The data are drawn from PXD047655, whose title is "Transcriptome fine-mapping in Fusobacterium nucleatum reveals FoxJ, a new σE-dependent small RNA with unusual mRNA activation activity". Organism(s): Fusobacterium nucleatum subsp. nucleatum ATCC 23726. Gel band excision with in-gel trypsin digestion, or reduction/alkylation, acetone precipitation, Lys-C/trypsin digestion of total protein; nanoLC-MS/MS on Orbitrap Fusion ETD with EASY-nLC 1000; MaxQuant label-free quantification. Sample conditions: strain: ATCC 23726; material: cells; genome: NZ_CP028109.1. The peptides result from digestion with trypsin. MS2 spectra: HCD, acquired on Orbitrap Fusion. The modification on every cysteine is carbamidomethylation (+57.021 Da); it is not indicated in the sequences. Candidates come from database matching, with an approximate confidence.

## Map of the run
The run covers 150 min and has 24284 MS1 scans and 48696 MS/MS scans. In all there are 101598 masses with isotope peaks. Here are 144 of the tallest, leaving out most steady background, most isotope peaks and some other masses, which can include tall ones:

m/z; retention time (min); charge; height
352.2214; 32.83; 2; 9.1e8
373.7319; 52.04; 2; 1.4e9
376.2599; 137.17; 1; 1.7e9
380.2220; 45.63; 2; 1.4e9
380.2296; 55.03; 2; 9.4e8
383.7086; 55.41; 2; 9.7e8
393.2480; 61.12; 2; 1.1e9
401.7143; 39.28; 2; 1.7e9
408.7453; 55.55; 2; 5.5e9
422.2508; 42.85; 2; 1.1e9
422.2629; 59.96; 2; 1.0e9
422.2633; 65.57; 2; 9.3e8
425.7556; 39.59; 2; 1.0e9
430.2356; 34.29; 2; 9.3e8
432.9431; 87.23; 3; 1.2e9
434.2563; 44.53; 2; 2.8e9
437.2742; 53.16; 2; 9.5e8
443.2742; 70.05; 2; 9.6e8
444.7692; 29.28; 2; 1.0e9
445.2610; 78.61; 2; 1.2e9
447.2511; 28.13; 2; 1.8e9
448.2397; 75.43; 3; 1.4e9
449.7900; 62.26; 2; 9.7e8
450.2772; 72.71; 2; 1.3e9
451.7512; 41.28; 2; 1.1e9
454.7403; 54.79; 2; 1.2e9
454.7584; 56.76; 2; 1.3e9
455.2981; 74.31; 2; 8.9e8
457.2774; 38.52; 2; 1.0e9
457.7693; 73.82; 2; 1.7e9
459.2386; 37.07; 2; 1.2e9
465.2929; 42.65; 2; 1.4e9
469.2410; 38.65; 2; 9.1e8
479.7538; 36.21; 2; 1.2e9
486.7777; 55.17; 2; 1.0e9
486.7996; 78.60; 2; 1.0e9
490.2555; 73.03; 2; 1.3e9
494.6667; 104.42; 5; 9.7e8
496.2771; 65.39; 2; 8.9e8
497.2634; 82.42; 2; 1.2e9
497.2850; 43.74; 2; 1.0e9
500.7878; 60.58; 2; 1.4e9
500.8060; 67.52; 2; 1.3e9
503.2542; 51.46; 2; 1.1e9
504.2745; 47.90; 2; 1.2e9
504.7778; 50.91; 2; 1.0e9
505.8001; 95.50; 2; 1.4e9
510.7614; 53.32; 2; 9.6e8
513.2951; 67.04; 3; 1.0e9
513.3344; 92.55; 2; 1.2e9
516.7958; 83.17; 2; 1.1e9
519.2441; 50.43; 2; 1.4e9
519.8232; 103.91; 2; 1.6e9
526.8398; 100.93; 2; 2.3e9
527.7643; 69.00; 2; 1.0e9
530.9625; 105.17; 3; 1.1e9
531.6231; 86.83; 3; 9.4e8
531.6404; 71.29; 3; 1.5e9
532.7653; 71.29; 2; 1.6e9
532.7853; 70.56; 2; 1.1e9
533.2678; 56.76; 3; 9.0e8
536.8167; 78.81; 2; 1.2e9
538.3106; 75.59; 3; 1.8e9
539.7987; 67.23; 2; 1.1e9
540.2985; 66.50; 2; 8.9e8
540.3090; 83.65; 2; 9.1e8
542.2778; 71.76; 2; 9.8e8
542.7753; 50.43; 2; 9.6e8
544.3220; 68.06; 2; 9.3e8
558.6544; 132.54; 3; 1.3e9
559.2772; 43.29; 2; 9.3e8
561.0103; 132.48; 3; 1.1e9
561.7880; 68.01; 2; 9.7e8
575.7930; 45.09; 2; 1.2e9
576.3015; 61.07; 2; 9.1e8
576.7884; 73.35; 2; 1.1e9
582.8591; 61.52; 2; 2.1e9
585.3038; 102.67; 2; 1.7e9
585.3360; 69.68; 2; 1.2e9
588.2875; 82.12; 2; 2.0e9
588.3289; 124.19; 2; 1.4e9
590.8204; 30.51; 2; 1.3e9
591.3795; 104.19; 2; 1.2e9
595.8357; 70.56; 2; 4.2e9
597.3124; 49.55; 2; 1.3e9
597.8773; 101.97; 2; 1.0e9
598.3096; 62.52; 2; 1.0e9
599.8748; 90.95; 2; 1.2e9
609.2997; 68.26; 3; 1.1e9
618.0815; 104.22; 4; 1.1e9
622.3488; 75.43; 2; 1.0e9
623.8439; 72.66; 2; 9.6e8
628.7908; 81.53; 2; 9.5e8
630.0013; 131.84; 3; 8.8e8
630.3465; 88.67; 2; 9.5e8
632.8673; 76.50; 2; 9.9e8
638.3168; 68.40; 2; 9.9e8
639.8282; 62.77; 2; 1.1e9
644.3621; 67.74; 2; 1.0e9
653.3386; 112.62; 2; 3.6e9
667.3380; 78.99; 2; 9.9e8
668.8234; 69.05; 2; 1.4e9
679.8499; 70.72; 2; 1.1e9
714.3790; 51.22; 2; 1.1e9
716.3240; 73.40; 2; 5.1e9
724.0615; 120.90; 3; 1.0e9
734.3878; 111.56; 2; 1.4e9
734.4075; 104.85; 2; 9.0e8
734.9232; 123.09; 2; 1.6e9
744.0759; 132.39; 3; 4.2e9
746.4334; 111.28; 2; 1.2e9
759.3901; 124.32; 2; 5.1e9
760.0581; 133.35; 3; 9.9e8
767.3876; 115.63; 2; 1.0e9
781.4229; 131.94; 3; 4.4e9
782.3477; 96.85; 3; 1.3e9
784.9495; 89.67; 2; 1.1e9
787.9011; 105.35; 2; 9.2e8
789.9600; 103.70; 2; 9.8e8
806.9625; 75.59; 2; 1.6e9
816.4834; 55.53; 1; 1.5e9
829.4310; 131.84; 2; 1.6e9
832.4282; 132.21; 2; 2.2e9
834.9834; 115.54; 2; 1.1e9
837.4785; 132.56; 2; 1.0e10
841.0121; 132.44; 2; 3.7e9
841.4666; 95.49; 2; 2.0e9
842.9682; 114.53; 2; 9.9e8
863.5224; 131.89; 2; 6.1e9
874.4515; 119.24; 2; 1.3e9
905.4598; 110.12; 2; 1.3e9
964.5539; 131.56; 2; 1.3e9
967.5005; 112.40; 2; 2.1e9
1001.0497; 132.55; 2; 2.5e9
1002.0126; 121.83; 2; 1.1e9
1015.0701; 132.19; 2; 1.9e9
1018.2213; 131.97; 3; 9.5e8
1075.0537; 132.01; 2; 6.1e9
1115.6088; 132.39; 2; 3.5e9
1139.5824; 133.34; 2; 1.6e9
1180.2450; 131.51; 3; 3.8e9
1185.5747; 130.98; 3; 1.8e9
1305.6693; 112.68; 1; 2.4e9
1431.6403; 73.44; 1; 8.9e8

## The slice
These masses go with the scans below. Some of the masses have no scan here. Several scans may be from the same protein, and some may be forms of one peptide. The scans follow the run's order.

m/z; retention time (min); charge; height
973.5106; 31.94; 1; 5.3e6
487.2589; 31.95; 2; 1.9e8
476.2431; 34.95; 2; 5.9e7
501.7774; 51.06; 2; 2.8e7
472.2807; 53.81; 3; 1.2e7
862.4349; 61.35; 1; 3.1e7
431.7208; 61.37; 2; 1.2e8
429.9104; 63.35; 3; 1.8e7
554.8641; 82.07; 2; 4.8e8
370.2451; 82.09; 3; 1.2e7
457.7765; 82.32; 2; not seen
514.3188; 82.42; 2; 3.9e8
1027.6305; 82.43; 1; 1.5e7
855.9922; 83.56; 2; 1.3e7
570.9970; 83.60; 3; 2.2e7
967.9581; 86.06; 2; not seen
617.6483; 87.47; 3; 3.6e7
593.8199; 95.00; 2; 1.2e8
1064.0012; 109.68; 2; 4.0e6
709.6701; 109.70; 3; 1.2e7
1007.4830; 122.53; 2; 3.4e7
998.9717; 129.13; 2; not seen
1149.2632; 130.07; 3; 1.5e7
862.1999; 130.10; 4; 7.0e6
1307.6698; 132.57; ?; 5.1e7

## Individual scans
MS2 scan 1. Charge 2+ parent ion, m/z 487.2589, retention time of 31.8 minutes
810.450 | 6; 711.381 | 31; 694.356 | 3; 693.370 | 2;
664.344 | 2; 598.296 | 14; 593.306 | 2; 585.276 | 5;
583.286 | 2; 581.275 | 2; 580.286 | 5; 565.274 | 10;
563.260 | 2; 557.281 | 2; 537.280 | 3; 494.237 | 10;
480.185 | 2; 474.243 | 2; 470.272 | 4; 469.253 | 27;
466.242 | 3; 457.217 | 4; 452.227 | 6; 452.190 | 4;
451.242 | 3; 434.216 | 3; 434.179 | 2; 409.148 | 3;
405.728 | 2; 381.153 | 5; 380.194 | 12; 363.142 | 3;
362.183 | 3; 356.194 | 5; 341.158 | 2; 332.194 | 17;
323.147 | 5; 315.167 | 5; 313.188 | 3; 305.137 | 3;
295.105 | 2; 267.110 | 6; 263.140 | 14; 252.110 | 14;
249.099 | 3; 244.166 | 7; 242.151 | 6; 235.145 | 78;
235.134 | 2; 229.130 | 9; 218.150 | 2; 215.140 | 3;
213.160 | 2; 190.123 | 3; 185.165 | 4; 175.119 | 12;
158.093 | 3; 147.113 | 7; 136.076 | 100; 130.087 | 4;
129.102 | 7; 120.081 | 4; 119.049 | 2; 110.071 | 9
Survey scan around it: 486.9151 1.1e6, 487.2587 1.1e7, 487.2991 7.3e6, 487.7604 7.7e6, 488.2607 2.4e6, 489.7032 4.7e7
Top candidate: YVLEHNAK [very high, 99%]
Protein: Phosphoglycerate kinase (pgk, Q8RFN7)
Matched peaks: 110.071 = H immonium, 129.102 = y1-18, 130.087 = y1-17, 136.076 = Y immonium, 147.113 = y1, 185.165 = internal-VL-28, 213.160 = internal-VL, 218.150 = y2, 235.145 = a2, 249.099 = internal-EH-18, 252.110 = internal-HN, 263.140 = b2, 267.110 = internal-EH, 315.167 = y3-17, 323.147 = internal-HNA, 332.194 = y3, 356.194 = y6^2, 362.183 = internal-LEH-18, 363.142 = internal-EHN-18, 380.194 = internal-LEH, 381.153 = internal-EHN, 405.728 = y7^2, 451.242 = y4-18, 452.190 = internal-EHNA, 452.227 = y4-17, 469.253 = y4, 494.237 = internal-LEHN, 580.286 = y5-18, 581.275 = y5-17, 598.296 = y5, 693.370 = y6-18, 694.356 = y6-17, 711.381 = y6, 810.450 = y7

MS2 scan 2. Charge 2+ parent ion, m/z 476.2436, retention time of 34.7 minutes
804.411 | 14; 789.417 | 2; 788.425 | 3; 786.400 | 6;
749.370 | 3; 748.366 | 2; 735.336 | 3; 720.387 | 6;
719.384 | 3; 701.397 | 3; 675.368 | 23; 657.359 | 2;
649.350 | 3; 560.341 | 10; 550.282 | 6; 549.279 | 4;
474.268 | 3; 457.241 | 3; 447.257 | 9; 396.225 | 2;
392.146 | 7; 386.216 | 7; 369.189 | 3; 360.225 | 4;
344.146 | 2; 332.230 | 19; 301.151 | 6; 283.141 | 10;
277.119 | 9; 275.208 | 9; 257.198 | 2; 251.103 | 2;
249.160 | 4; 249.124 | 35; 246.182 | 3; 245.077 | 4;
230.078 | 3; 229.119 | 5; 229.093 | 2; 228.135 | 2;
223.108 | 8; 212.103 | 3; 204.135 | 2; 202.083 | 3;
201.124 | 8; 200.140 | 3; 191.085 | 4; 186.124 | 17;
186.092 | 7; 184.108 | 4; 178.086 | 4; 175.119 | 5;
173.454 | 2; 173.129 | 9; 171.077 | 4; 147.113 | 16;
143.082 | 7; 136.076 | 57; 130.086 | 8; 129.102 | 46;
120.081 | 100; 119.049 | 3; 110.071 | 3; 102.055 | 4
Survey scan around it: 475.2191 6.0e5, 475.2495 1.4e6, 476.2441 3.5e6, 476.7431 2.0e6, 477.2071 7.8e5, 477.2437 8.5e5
Top candidate: FEDLDGKK [very high, 99%]
Protein: Phosphoglycerate kinase (pgk, Q8RFN7)
Matched peaks: 102.055 = E immonium, 120.081 = F immonium, 129.102 = y1-18, 130.086 = y1-17, 147.113 = y1, 186.124 = internal-GK, 201.124 = internal-DL-28, 229.119 = internal-DL, 245.077 = internal-ED, 249.124 = a2, 257.198 = y2-18, 275.208 = y2, 277.119 = b2, 301.151 = internal-DGK, 332.230 = y3, 344.146 = internal-DLD, 392.146 = b3, 447.257 = y4, 560.341 = y5, 657.359 = y6-18, 675.368 = y6, 786.400 = y7-18, 804.411 = y7
Probable second peptide in the scan: YSNINNVK/2 at m/z 476.25, with 246.182 = y2, 251.103 = b2, 360.225 = y3, 474.268 = y4, 701.397 = y6, 788.425 = y7

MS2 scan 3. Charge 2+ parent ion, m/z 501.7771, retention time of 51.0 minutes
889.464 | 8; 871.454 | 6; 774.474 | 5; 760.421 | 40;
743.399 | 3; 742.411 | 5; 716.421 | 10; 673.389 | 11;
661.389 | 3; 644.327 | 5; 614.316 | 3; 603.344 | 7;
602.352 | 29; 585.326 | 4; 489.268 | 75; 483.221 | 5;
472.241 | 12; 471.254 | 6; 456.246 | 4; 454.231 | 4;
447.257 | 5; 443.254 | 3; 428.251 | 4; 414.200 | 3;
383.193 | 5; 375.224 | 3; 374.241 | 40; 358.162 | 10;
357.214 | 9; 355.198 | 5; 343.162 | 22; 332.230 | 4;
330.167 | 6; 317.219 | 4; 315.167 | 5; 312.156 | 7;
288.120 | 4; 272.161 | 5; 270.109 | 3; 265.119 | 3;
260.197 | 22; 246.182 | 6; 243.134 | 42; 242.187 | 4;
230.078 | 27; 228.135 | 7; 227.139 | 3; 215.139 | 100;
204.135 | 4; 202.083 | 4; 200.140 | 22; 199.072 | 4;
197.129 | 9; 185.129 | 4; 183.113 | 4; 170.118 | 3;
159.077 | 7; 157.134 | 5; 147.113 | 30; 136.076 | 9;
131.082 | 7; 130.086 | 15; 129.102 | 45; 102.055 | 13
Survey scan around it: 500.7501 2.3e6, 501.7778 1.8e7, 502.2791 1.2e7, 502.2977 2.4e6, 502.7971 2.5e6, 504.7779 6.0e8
Top candidate: LESAIN(+0.98)NLK [low, 50%]; or LESAINN(+0.98)LK [low, 45%]
Localization is not certain.
Protein: Phosphoglycerate kinase (pgk, Q8RFN7)
Matched peaks (best match): 102.055 = E immonium, 129.102 = y1-18, 130.086 = y1-17, 131.082 = internal-SA-28, 147.113 = y1, 157.134 = internal-AI-28, 159.077 = internal-SA, 185.129 = internal-AI, 200.140 = internal-NL-28, 202.083 = internal-N(+0.98)N-28, 215.139 = a2, 228.135 = internal-NL, 230.078 = internal-N(+0.98)N, 242.187 = y2-18, 243.134 = b2, 260.197 = y2, 270.109 = internal-ESA-18, 272.161 = internal-SAI, 288.120 = internal-ESA, 312.156 = b3-18, 330.167 = b3, 343.162 = internal-IN(+0.98)N, 357.214 = y3-17, 374.241 = y3, 383.193 = b4-18, 414.200 = internal-AIN(+0.98)N, 456.246 = internal-IN(+0.98)NL, 471.254 = y4-18, 472.241 = y4-17, 489.268 = y4, 585.326 = y5-17, 602.352 = y5, 673.389 = y6, 742.411 = y7-18, 743.399 = y7-17, 760.421 = y7, 871.454 = y8-18, 889.464 = y8

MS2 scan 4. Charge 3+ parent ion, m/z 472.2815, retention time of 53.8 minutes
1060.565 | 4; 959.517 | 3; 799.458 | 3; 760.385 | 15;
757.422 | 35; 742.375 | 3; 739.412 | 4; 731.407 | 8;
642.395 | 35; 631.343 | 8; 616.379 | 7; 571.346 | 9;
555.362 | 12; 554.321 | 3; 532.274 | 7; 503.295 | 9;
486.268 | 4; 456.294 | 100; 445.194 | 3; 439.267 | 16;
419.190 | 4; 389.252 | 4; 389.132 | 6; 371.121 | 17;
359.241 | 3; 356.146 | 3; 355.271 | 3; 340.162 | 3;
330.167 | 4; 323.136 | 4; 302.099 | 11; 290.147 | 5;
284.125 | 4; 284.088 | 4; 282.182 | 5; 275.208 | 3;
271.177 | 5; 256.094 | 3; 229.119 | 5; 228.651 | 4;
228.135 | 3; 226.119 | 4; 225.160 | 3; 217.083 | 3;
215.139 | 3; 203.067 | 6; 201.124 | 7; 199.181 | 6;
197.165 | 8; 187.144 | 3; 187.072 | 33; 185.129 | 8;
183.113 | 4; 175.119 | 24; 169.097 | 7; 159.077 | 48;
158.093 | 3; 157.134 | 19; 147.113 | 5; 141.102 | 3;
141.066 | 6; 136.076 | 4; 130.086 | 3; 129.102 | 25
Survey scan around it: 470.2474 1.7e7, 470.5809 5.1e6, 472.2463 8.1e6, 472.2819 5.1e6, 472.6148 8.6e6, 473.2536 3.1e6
Top candidate: KIITDLDLNNKK [low, 45%]; or KLITDLDLNNKK [low, 45%]
The I/L forms fit the peaks equally well.
Protein: Phosphoglycerate kinase (pgk, Q8RFN7)
Matched peaks (best match): 129.102 = y1-18, 130.086 = y1-17, 147.113 = y1, 225.160 = b2-17, 275.208 = y2, 355.271 = b3, 389.252 = y3, 486.268 = y4-17, 503.295 = y4, 554.321 = b5-17, 571.346 = b5, 616.379 = y5, 731.407 = y6, 799.458 = b7, 959.517 = y8, 1060.565 = y9
Probable second peptide in the scan: DADSVPALR/2 at m/z 472.25, with 175.119 = y1, 187.072 = b2, 302.099 = b3, 359.241 = y3, 389.132 = b4, 456.294 = y4, 555.362 = y5, 642.395 = y6, 757.422 = y7

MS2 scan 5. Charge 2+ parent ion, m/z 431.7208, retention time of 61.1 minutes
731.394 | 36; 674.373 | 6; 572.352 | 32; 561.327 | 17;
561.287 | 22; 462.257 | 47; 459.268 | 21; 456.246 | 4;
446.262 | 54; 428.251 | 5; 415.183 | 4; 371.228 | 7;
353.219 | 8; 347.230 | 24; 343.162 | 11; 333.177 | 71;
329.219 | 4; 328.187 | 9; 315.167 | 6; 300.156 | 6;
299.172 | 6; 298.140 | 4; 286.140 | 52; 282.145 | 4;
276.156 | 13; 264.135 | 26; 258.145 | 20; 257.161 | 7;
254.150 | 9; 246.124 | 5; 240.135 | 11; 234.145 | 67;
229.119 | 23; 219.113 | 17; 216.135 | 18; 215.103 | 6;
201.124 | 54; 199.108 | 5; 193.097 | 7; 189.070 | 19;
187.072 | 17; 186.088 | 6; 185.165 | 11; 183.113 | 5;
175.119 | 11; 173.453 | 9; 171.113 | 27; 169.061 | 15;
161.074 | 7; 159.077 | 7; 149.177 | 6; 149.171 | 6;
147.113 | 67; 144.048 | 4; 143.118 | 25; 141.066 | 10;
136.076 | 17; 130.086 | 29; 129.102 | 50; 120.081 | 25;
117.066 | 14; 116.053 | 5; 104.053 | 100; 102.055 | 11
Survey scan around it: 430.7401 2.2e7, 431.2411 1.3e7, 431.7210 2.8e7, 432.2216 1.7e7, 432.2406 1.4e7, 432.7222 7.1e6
Top candidate: MGLDIGEK [very high, 99%]
Protein: Phosphoglycerate kinase (pgk, Q8RFN7)
Matched peaks: 102.055 = E immonium, 104.053 = M immonium, 129.102 = y1-18, 130.086 = y1-17, 147.113 = y1, 161.074 = a2, 189.070 = b2, 258.145 = y2-18, 276.156 = y2, 282.145 = internal-IGE-18, 286.140 = internal-GLD, 300.156 = internal-IGE, 315.167 = y3-18, 333.177 = y3, 415.183 = internal-DIGE, 428.251 = y4-18, 446.262 = y4, 561.287 = y5, 674.373 = y6, 731.394 = y7

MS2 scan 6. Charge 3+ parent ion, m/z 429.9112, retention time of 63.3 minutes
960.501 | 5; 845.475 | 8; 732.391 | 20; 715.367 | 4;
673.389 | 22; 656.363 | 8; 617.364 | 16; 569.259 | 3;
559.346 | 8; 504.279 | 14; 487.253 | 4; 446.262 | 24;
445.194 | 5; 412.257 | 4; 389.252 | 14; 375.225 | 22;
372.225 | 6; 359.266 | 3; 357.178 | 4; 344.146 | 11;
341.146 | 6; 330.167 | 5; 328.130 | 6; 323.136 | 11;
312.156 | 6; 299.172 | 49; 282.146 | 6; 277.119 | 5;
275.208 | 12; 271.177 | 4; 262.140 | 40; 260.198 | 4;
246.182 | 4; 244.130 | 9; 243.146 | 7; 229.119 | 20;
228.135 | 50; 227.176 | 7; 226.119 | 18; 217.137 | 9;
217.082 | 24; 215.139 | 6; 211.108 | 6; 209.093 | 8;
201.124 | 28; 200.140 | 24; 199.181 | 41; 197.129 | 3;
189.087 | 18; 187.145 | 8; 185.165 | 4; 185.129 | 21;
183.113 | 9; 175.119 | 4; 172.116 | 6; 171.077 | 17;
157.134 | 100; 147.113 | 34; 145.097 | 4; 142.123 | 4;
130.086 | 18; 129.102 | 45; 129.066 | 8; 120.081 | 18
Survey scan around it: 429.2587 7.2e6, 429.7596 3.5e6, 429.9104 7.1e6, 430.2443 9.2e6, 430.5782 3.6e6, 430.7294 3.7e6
Top candidate: IITDLDLN(+0.98)NKK [low, 50%]; or LITDLDLN(+0.98)NKK [low, 50%]
The I/L forms fit the peaks equally well.
Protein: Phosphoglycerate kinase (pgk, Q8RFN7)
Matched peaks (best match): 129.102 = y1-18, 130.086 = y1-17, 147.113 = y1, 199.181 = a2, 227.176 = b2, 244.130 = y4-17^2, 275.208 = y2, 312.156 = internal-ITD-18, 330.167 = internal-ITD, 344.146 = internal-DLD, 372.225 = y3-17, 389.252 = y3, 445.194 = internal-TDLD, 487.253 = y4-17, 504.279 = y4, 617.364 = y5, 715.367 = y6-17, 732.391 = y6, 845.475 = y7, 960.501 = y8

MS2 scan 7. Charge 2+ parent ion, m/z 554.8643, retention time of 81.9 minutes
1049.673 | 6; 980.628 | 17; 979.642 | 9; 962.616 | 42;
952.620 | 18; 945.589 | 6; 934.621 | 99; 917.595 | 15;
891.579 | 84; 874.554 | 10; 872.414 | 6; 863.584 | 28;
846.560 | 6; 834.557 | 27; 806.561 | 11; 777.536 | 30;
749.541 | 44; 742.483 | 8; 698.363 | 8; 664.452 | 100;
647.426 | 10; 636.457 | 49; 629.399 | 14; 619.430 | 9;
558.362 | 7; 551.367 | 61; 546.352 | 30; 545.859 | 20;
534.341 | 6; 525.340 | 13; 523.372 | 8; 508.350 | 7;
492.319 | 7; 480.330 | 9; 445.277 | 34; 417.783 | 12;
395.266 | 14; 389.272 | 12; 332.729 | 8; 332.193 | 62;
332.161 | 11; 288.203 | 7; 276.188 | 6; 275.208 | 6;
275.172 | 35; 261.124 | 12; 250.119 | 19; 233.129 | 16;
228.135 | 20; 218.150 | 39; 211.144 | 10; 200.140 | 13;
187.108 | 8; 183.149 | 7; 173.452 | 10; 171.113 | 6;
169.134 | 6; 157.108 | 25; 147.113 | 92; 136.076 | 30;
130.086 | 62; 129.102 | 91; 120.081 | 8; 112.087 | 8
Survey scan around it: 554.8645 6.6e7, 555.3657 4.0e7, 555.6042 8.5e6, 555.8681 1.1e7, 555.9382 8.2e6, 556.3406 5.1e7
Top candidate: RPLIAILGGAK [very high, 99%]
Protein: Phosphoglycerate kinase (pgk, Q8RFN7)
Matched peaks: 112.087 = R-17 immonium, 129.102 = y1-18, 130.086 = y1-17, 147.113 = y1, 171.113 = internal-LG, 183.149 = internal-PL-28, 200.140 = y2-18, 211.144 = internal-PL, 218.150 = y2, 228.135 = internal-LGG, 275.172 = y3, 276.188 = b5^2, 332.193 = y4, 332.729 = b6^2, 389.272 = b7^2, 395.266 = internal-PLIA, 417.783 = b8^2, 445.277 = y5, 480.330 = b4, 508.350 = internal-PLIAI, 523.372 = a5, 534.341 = b5-17, 545.859 = p-18^2, 546.352 = p-17^2, 551.367 = b5, 558.362 = y6, 629.399 = y7, 636.457 = a6, 647.426 = b6-17, 664.452 = b6, 742.483 = y8, 749.541 = a7, 777.536 = b7, 806.561 = a8, 834.557 = b8, 863.584 = a9, 874.554 = b9-17, 891.579 = b9, 934.621 = a10, 945.589 = b10-17, 952.620 = y10, 962.616 = b10

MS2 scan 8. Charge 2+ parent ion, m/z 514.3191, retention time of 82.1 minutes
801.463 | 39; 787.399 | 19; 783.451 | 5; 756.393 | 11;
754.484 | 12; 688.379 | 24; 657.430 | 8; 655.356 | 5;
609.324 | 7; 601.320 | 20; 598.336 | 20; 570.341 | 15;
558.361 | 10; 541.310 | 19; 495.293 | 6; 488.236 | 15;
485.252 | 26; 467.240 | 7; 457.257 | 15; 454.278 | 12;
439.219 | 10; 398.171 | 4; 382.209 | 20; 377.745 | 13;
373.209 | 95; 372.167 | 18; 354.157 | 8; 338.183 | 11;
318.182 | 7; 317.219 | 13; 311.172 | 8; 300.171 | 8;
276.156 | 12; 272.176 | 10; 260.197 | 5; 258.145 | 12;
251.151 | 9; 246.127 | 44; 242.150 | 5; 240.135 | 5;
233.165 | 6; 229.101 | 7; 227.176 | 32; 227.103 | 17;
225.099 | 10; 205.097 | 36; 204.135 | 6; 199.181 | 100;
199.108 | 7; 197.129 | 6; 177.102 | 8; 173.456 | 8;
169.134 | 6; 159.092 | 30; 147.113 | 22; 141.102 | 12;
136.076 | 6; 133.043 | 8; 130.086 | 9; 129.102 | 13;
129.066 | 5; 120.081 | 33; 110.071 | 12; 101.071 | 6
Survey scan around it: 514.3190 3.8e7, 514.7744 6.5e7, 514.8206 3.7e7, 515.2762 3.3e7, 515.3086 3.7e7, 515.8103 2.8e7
Top candidate: LILFSHLGK [very high, 99%]
Protein: Phosphoglycerate kinase (pgk, Q8RFN7)
Matched peaks: 110.071 = H immonium, 120.081 = F immonium, 129.102 = y1-18, 130.086 = y1-17, 147.113 = y1, 199.181 = a2, 204.135 = y2, 227.176 = b2, 317.219 = y3, 338.183 = internal-SHL, 354.157 = internal-FSH-18, 372.167 = internal-FSH, 454.278 = y4, 485.252 = internal-LFSH, 541.310 = y5, 688.379 = y6, 783.451 = y7-18, 801.463 = y7

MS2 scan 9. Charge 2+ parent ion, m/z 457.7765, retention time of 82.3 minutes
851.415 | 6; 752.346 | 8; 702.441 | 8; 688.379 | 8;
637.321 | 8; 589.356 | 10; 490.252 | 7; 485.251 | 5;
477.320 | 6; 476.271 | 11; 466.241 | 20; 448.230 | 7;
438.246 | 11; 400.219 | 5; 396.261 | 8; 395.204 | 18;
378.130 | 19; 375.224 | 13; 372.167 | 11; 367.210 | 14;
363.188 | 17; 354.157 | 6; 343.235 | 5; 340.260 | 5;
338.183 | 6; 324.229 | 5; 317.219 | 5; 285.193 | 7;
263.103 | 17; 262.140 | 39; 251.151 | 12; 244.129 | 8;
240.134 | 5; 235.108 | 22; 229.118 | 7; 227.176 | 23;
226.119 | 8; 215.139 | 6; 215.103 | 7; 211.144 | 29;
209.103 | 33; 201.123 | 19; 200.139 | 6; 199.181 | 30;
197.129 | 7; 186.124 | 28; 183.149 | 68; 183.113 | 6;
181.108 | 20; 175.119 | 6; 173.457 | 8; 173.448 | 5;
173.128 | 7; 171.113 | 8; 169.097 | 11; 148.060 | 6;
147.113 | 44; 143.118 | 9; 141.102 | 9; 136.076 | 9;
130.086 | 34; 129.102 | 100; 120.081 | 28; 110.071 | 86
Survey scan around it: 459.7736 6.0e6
Top candidate: unassigned

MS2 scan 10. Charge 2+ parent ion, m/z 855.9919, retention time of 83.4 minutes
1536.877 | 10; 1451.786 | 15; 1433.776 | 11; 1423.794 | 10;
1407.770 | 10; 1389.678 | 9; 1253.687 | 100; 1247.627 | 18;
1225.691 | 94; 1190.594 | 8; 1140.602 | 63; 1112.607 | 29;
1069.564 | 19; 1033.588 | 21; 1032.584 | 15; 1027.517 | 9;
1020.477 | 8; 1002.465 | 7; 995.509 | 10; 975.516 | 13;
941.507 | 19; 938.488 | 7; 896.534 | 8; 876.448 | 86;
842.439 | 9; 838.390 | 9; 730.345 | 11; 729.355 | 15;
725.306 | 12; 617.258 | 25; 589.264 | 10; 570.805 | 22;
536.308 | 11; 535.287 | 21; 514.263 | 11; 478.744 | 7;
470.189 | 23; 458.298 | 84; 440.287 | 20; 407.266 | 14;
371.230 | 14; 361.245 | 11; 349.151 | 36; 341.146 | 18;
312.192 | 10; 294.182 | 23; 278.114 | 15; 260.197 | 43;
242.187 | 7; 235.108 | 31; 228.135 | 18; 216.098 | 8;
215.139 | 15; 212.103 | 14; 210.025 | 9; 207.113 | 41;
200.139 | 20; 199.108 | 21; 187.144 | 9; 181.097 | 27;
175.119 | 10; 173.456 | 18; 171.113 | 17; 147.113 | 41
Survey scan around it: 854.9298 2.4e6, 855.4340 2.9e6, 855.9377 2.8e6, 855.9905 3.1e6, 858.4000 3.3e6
Top candidate: ITDENRIVQALPTIK [very high, 99%]
Protein: Phosphoglycerate kinase (pgk, Q8RFN7)
Matched peaks: 147.113 = y1, 187.144 = a2, 215.139 = b2, 242.187 = y2-18, 260.197 = y2, 294.182 = internal-LPT-18, 312.192 = internal-LPT, 361.245 = y3, 440.287 = y4-18, 458.298 = y4, 535.287 = b9^2, 570.805 = b10^2, 729.355 = b6, 842.439 = b7, 941.507 = b8, 1069.564 = b9, 1112.607 = a10, 1140.602 = b10, 1225.691 = a11, 1253.687 = b11, 1423.794 = a13, 1433.776 = b13-18, 1451.786 = b13

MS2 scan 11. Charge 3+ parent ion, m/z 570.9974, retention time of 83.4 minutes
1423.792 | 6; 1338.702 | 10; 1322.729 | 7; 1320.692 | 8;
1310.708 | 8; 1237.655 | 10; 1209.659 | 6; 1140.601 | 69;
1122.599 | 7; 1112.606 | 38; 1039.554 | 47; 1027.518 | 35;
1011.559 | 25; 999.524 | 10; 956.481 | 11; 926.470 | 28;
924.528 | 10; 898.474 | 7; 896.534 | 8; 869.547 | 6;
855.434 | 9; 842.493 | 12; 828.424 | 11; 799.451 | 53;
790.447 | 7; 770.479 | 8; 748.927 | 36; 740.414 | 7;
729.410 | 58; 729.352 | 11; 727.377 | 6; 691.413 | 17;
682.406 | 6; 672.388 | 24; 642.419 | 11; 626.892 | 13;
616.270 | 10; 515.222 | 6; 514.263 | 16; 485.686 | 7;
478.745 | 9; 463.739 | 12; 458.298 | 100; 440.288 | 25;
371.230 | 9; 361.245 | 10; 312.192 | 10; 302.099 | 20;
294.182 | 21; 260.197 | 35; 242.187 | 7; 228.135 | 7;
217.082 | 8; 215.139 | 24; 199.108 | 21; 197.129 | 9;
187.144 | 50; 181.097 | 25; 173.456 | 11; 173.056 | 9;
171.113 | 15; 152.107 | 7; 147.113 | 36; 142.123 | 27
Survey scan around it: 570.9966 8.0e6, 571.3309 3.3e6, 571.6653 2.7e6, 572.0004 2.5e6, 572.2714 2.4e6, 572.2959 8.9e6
The same neutral mass as scan 10, at another charge and at about the same time. The peaks in common include that scan's b2, b6, b10, y1, y2, y3 and y4.
Top candidate: ITDENRIVQALPTIK [very high, 99%]
Protein: Phosphoglycerate kinase (pgk, Q8RFN7)
Matched peaks: 147.113 = y1, 171.113 = internal-PT-28, 181.097 = internal-PT-18, 187.144 = a2, 197.129 = b2-18, 199.108 = internal-PT, 215.139 = b2, 217.082 = internal-TD, 228.135 = internal-VQ, 242.187 = y2-18, 260.197 = y2, 294.182 = internal-LPT-18, 312.192 = internal-LPT, 361.245 = y3, 440.288 = y4-18, 458.298 = y4, 515.222 = internal-DENR, 626.892 = y11^2, 642.419 = y6, 682.406 = y12-18^2, 691.413 = y12^2, 729.352 = b6, 740.414 = y13-17^2, 748.927 = y13^2, 770.479 = y7, 790.447 = y14-18^2, 799.451 = y14^2, 869.547 = y8, 1112.606 = a10, 1122.599 = b10-18, 1140.601 = b10

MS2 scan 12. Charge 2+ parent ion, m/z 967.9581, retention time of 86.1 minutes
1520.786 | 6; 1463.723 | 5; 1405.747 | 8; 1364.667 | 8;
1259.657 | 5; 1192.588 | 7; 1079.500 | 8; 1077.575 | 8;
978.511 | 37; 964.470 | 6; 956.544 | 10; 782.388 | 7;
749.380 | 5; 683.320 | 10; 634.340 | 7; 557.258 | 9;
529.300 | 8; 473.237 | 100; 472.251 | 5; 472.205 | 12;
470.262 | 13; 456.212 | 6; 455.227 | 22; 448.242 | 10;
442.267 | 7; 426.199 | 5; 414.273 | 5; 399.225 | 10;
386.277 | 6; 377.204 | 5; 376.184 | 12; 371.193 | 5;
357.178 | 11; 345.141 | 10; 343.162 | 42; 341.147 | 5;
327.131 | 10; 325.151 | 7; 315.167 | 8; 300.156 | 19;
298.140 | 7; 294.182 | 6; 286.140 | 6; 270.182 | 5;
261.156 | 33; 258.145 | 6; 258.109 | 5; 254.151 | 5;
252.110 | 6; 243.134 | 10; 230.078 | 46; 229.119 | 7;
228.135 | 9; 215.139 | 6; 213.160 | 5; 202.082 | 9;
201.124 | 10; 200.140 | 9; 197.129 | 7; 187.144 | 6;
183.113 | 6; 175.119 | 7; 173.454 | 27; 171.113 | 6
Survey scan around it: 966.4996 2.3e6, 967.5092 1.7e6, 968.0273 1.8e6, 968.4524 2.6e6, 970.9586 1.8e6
Top candidate: NDIEFSTVDVDNIPN(+0.98)NK [moderate, 75%]; or something else [very low, 25%]
Protein: Phosphoglycerate kinase (pgk, Q8RFN7), if the peptide is right
Matched peaks: 202.082 = a2, 230.078 = b2, 261.156 = y2, 315.167 = a3, 325.151 = b3-18, 327.131 = internal-PN(+0.98)N, 343.162 = b3, 376.184 = y3, 455.227 = y4-18, 456.212 = y4-17, 472.205 = b4, 473.237 = y4

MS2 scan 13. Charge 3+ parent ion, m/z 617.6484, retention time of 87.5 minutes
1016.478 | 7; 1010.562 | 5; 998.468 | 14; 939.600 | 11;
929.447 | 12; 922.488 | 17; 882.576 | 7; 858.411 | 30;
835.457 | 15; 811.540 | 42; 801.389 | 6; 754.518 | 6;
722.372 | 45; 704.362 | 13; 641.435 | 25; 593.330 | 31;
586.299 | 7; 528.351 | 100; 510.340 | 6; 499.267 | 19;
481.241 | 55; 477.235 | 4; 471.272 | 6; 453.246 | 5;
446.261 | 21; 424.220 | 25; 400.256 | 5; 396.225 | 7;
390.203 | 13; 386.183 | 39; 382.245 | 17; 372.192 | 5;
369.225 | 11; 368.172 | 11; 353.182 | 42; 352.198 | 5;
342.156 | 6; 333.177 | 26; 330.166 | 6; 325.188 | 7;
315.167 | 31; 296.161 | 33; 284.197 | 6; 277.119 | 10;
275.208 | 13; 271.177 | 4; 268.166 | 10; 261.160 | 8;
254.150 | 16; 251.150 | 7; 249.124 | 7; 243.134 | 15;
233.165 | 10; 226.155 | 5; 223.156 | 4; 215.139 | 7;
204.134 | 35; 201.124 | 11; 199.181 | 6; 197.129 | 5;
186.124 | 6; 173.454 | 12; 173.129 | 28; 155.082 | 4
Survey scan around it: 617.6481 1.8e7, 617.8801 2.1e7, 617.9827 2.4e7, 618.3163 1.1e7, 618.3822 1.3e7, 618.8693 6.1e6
Top candidate: FTHISTGGGASLEFLEGK [very high, 99%]
Protein: Phosphoglycerate kinase (pgk, Q8RFN7)
Matched peaks: 173.129 = internal-IS-28, 186.124 = y2-18, 201.124 = internal-IS, 204.134 = y2, 215.139 = internal-LE-28, 223.156 = internal-HI-28, 233.165 = internal-FL-28, 243.134 = internal-LE, 249.124 = b2, 251.150 = internal-HI, 261.160 = internal-FL, 277.119 = internal-EF, 315.167 = y3-18, 330.166 = internal-SLE, 333.177 = y3, 352.198 = internal-THI, 368.172 = b3-18, 372.192 = internal-LEF-18, 386.183 = b3, 390.203 = internal-LEF, 446.261 = y4, 471.272 = a4, 477.235 = internal-SLEF, 499.267 = b4, 586.299 = b5, 593.330 = y5, 704.362 = y6-18, 722.372 = y6, 801.389 = b8, 835.457 = y7, 858.411 = b9, 922.488 = y8, 929.447 = b10, 998.468 = b11-18, 1016.478 = b11

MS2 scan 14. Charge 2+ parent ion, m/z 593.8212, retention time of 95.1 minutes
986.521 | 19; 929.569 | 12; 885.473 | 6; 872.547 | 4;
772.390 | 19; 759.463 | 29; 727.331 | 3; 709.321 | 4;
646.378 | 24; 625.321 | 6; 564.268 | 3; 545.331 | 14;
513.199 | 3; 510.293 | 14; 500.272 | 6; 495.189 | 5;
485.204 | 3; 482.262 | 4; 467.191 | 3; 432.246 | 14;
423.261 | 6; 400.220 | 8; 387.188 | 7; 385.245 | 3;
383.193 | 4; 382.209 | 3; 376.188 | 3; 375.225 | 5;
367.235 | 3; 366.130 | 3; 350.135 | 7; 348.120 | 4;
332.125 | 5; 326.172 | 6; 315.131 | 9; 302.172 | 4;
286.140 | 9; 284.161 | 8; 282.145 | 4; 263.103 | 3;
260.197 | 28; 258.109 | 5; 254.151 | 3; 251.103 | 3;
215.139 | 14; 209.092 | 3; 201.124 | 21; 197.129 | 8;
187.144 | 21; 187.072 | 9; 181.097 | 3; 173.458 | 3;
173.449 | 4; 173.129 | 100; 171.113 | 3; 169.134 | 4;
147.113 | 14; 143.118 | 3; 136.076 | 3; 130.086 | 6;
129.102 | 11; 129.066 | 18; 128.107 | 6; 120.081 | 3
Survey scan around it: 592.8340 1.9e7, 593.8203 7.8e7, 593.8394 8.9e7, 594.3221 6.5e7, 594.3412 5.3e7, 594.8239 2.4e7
Top candidate: TVTLFDSYIK [very high, 99%]
Protein: Phosphoglycerate kinase (pgk, Q8RFN7)
Matched peaks: 120.081 = F immonium, 129.102 = y1-18, 130.086 = y1-17, 136.076 = Y immonium, 147.113 = y1, 173.129 = a2, 187.144 = internal-TL-28, 197.129 = internal-TL-18, 201.124 = b2, 215.139 = internal-TL, 251.103 = internal-SY, 260.197 = y2, 263.103 = internal-FD, 284.161 = b3-18, 302.172 = b3, 332.125 = internal-FDS-18, 348.120 = internal-DSY-18, 350.135 = internal-FDS, 366.130 = internal-DSY, 376.188 = internal-LFD, 423.261 = y3, 510.293 = y4, 513.199 = internal-FDSY, 625.321 = y5, 772.390 = y6, 885.473 = y7, 986.521 = y8
Probable second peptide in the scan: GAEGILTLGDLK/2 at m/z 593.84, with 129.066 = b2, 258.109 = b3, 315.131 = b4, 375.225 = y3, 432.246 = y4, 545.331 = y5, 646.378 = y6, 759.463 = y7, 872.547 = y8, 929.569 = y9

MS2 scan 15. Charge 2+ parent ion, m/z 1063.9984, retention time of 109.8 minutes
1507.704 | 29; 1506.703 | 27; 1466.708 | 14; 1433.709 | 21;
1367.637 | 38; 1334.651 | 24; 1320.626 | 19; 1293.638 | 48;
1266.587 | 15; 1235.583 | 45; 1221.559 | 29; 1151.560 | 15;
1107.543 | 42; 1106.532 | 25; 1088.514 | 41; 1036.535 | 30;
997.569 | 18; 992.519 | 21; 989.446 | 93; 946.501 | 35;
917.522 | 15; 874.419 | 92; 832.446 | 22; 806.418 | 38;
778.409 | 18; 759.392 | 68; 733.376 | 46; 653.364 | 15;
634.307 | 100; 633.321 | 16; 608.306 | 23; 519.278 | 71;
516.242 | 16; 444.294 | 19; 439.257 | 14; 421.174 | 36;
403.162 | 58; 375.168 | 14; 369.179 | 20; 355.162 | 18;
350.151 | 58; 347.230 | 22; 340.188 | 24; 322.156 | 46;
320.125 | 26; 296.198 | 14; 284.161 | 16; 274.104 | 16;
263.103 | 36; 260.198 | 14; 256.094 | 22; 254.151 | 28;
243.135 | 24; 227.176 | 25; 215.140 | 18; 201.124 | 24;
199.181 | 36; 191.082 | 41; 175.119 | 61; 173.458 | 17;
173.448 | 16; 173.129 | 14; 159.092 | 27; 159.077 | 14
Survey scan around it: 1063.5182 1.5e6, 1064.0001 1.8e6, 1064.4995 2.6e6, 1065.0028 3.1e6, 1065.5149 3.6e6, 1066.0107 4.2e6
Top candidate: YWASLGDVFVN(+0.98)DAFGTAHR [very high, 99%]
Protein: Phosphoglycerate kinase (pgk, Q8RFN7)
Matched peaks: 159.092 = W immonium, 175.119 = y1, 322.156 = a2, 350.151 = b2, 759.392 = y7, 874.419 = y8, 989.446 = y9, 1088.514 = y10, 1235.583 = y11, 1334.651 = y12, 1506.703 = y14, 1507.704 = y14 13C

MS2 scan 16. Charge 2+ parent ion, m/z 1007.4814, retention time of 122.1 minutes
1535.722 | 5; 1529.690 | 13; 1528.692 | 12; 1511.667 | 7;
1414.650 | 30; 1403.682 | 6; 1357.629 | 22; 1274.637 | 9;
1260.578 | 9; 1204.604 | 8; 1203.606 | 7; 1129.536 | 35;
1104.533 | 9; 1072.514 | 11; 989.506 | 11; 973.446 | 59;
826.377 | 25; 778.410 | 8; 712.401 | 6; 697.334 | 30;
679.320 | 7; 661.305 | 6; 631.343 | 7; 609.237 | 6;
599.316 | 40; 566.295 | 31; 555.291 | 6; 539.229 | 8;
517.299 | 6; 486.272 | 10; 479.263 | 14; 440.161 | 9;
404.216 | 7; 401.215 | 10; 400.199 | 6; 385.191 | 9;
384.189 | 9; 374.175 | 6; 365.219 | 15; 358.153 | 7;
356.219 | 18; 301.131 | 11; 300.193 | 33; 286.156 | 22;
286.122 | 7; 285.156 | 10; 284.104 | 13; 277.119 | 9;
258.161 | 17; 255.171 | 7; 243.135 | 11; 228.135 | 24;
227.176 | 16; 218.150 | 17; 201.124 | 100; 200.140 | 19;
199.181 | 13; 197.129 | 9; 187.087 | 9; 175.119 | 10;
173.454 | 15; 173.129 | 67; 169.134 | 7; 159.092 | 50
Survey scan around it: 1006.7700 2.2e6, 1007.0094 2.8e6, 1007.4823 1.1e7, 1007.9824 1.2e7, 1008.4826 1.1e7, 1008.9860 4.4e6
Top candidate: TVVWNGPMGVFEMSNFAK [very high, 99%]
Protein: Phosphoglycerate kinase (pgk, Q8RFN7)
Matched peaks: 159.092 = W immonium, 173.129 = a2, 200.140 = y2-18, 201.124 = b2, 218.150 = y2, 258.161 = internal-VW-28, 277.119 = internal-FE, 286.122 = internal-GPM, 286.156 = internal-VW, 300.193 = b3, 301.131 = internal-WN, 358.153 = internal-WNG, 365.219 = y3, 385.191 = internal-PMGV, 400.199 = internal-VWN, 479.263 = y4, 486.272 = b4, 566.295 = y5, 661.305 = internal-PMGVFE, 679.320 = y12^2, 697.334 = y6, 826.377 = y7, 973.446 = y8, 1072.514 = y9, 1129.536 = y10, 1260.578 = y11, 1357.629 = y12, 1414.650 = y13, 1511.667 = y14-17, 1528.692 = y14, 1529.690 = y14 13C
Probable second peptide in the scan: NIGFYNLDANLFNLGEAK/2 at m/z 1007.01, with 228.135 = b2, 285.156 = b3, 404.216 = y4, 517.299 = y5, 631.343 = y6, 778.410 = y7

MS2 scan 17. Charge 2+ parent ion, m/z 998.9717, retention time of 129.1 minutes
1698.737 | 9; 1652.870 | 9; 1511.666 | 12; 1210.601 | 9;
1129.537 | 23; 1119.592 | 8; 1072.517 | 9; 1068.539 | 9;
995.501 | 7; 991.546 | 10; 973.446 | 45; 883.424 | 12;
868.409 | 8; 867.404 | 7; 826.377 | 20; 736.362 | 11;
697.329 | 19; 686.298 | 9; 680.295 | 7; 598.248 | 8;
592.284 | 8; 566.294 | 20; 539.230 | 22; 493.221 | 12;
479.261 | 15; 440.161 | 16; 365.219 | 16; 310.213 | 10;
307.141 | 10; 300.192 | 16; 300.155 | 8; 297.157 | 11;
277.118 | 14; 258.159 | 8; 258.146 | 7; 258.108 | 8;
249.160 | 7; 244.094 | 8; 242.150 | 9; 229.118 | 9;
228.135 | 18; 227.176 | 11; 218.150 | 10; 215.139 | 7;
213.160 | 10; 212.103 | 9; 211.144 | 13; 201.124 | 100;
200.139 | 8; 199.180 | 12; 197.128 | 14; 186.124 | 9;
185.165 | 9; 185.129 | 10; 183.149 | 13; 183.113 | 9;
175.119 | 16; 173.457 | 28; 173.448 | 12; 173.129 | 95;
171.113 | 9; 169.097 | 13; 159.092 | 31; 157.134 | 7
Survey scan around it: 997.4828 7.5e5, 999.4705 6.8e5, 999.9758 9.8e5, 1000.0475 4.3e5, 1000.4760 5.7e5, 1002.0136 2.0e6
Compared with scan 16, this peptide measures about 17.02 Da lighter. Recurring here: scan 16's y3, y4, y5, y6, y7, y8, y9 and y10. Shifted by that mass: scan 16's y14 to 1511.666.
Top candidate: TVVWN(-17.03)GPMGVFEMSNFAK [moderate, 70%]; or something else [very low, 30%]
Protein: Phosphoglycerate kinase (pgk, Q8RFN7), if the peptide is right
Matched peaks: 159.092 = W immonium, 173.129 = a2, 183.113 = b2-18, 200.139 = y2-18, 201.124 = b2, 218.150 = y2, 277.118 = internal-FE, 300.192 = b3, 365.219 = y3, 479.261 = y4, 566.294 = y5, 697.329 = y6, 826.377 = y7, 868.409 = b8, 973.446 = y8, 1072.517 = y9, 1129.537 = y10, 1511.666 = y14

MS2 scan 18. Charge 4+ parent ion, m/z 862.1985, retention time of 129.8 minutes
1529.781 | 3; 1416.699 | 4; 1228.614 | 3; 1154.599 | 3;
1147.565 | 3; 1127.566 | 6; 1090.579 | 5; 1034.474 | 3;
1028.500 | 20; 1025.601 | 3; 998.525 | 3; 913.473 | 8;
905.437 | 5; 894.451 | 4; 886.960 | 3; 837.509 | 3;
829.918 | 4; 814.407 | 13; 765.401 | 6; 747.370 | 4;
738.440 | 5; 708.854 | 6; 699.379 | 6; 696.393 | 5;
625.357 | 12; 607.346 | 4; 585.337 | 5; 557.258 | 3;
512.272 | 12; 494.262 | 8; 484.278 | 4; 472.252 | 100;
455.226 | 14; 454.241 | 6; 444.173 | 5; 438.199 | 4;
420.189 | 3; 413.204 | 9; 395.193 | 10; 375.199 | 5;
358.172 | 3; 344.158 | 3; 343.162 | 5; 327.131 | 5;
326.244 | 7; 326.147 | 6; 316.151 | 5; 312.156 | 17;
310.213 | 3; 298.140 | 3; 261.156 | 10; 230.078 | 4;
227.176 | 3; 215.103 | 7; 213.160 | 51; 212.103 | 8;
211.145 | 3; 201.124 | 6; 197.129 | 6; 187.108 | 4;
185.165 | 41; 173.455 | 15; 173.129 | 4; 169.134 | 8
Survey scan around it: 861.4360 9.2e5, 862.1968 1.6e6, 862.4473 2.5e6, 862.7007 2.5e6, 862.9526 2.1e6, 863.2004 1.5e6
Top candidate: IVLPVDTVIASEFKNDIEFSTVDVDNIPNNK [high, 90%]
Protein: Phosphoglycerate kinase (pgk, Q8RFN7)
Matched peaks: 169.134 = internal-PV-28, 173.129 = internal-TV-28, 185.165 = a2, 187.108 = internal-VD-28, 197.129 = internal-PV, 201.124 = internal-TV, 211.145 = internal-LP, 212.103 = internal-PN, 213.160 = b2, 215.103 = internal-VD, 230.078 = internal-ND, 261.156 = y2, 298.140 = internal-VDT-18, 310.213 = internal-VLP, 312.156 = internal-PVD, 316.151 = internal-VDT, 326.147 = internal-PNN, 326.244 = b3, 343.162 = internal-NDI, 358.172 = y3-17, 375.199 = y3, 413.204 = internal-PVDT, 444.173 = internal-DVDN, 454.241 = y4-18, 455.226 = y4-17, 472.252 = y4, 512.272 = internal-PVDTV, 585.337 = y5, 625.357 = internal-PVDTVI, 699.379 = y6, 738.440 = b7, 814.407 = y7, 837.509 = b8, 913.473 = y8, 1028.500 = y9, 1127.566 = y10, 1228.614 = y11

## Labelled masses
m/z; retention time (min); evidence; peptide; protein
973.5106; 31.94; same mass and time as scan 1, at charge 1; YVLEHNAK; pgk
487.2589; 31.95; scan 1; YVLEHNAK; pgk
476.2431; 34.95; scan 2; FEDLDGKK; pgk
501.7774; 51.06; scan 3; LESAIN(+0.98)NLK (site uncertain); pgk
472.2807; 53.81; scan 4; KIITDLDLNNKK (I or L uncertain); pgk
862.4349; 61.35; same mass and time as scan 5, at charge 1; MGLDIGEK; pgk
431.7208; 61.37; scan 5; MGLDIGEK; pgk
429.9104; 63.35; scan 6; IITDLDLN(+0.98)NKK (I or L uncertain); pgk
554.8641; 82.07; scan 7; RPLIAILGGAK; pgk
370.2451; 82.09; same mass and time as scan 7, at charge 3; RPLIAILGGAK; pgk
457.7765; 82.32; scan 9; unknown; -
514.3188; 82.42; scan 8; LILFSHLGK; pgk
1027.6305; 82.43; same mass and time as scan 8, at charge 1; LILFSHLGK; pgk
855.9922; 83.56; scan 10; ITDENRIVQALPTIK; pgk
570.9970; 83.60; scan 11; ITDENRIVQALPTIK; pgk
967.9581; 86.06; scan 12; NDIEFSTVDVDNIPN(+0.98)NK (uncertain); pgk, if the peptide is right
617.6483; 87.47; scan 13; FTHISTGGGASLEFLEGK; pgk
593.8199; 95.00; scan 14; TVTLFDSYIK; pgk
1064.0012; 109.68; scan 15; YWASLGDVFVN(+0.98)DAFGTAHR; pgk
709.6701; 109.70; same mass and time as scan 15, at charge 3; YWASLGDVFVN(+0.98)DAFGTAHR; pgk
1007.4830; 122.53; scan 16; TVVWNGPMGVFEMSNFAK; pgk
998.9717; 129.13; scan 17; TVVWN(-17.03)GPMGVFEMSNFAK (uncertain); pgk, if the peptide is right
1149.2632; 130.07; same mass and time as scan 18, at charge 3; IVLPVDTVIASEFKNDIEFSTVDVDNIPNNK; pgk
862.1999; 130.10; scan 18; IVLPVDTVIASEFKNDIEFSTVDVDNIPNNK; pgk
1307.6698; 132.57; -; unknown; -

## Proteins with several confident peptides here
- Scans 1, 2, 3, 4, 5, 6, 7, 8, 10, 11, 13, 14, 15, 16 and 18: 14 peptides of Phosphoglycerate kinase (pgk, Q8RFN7). These scans cover residues 3-14, 30-61, 99-107, 119-126, 137-155, 194-204, 264-312, 316-333 and 370-387 of its 398 residues. Scans 12 and 17 may belong here too.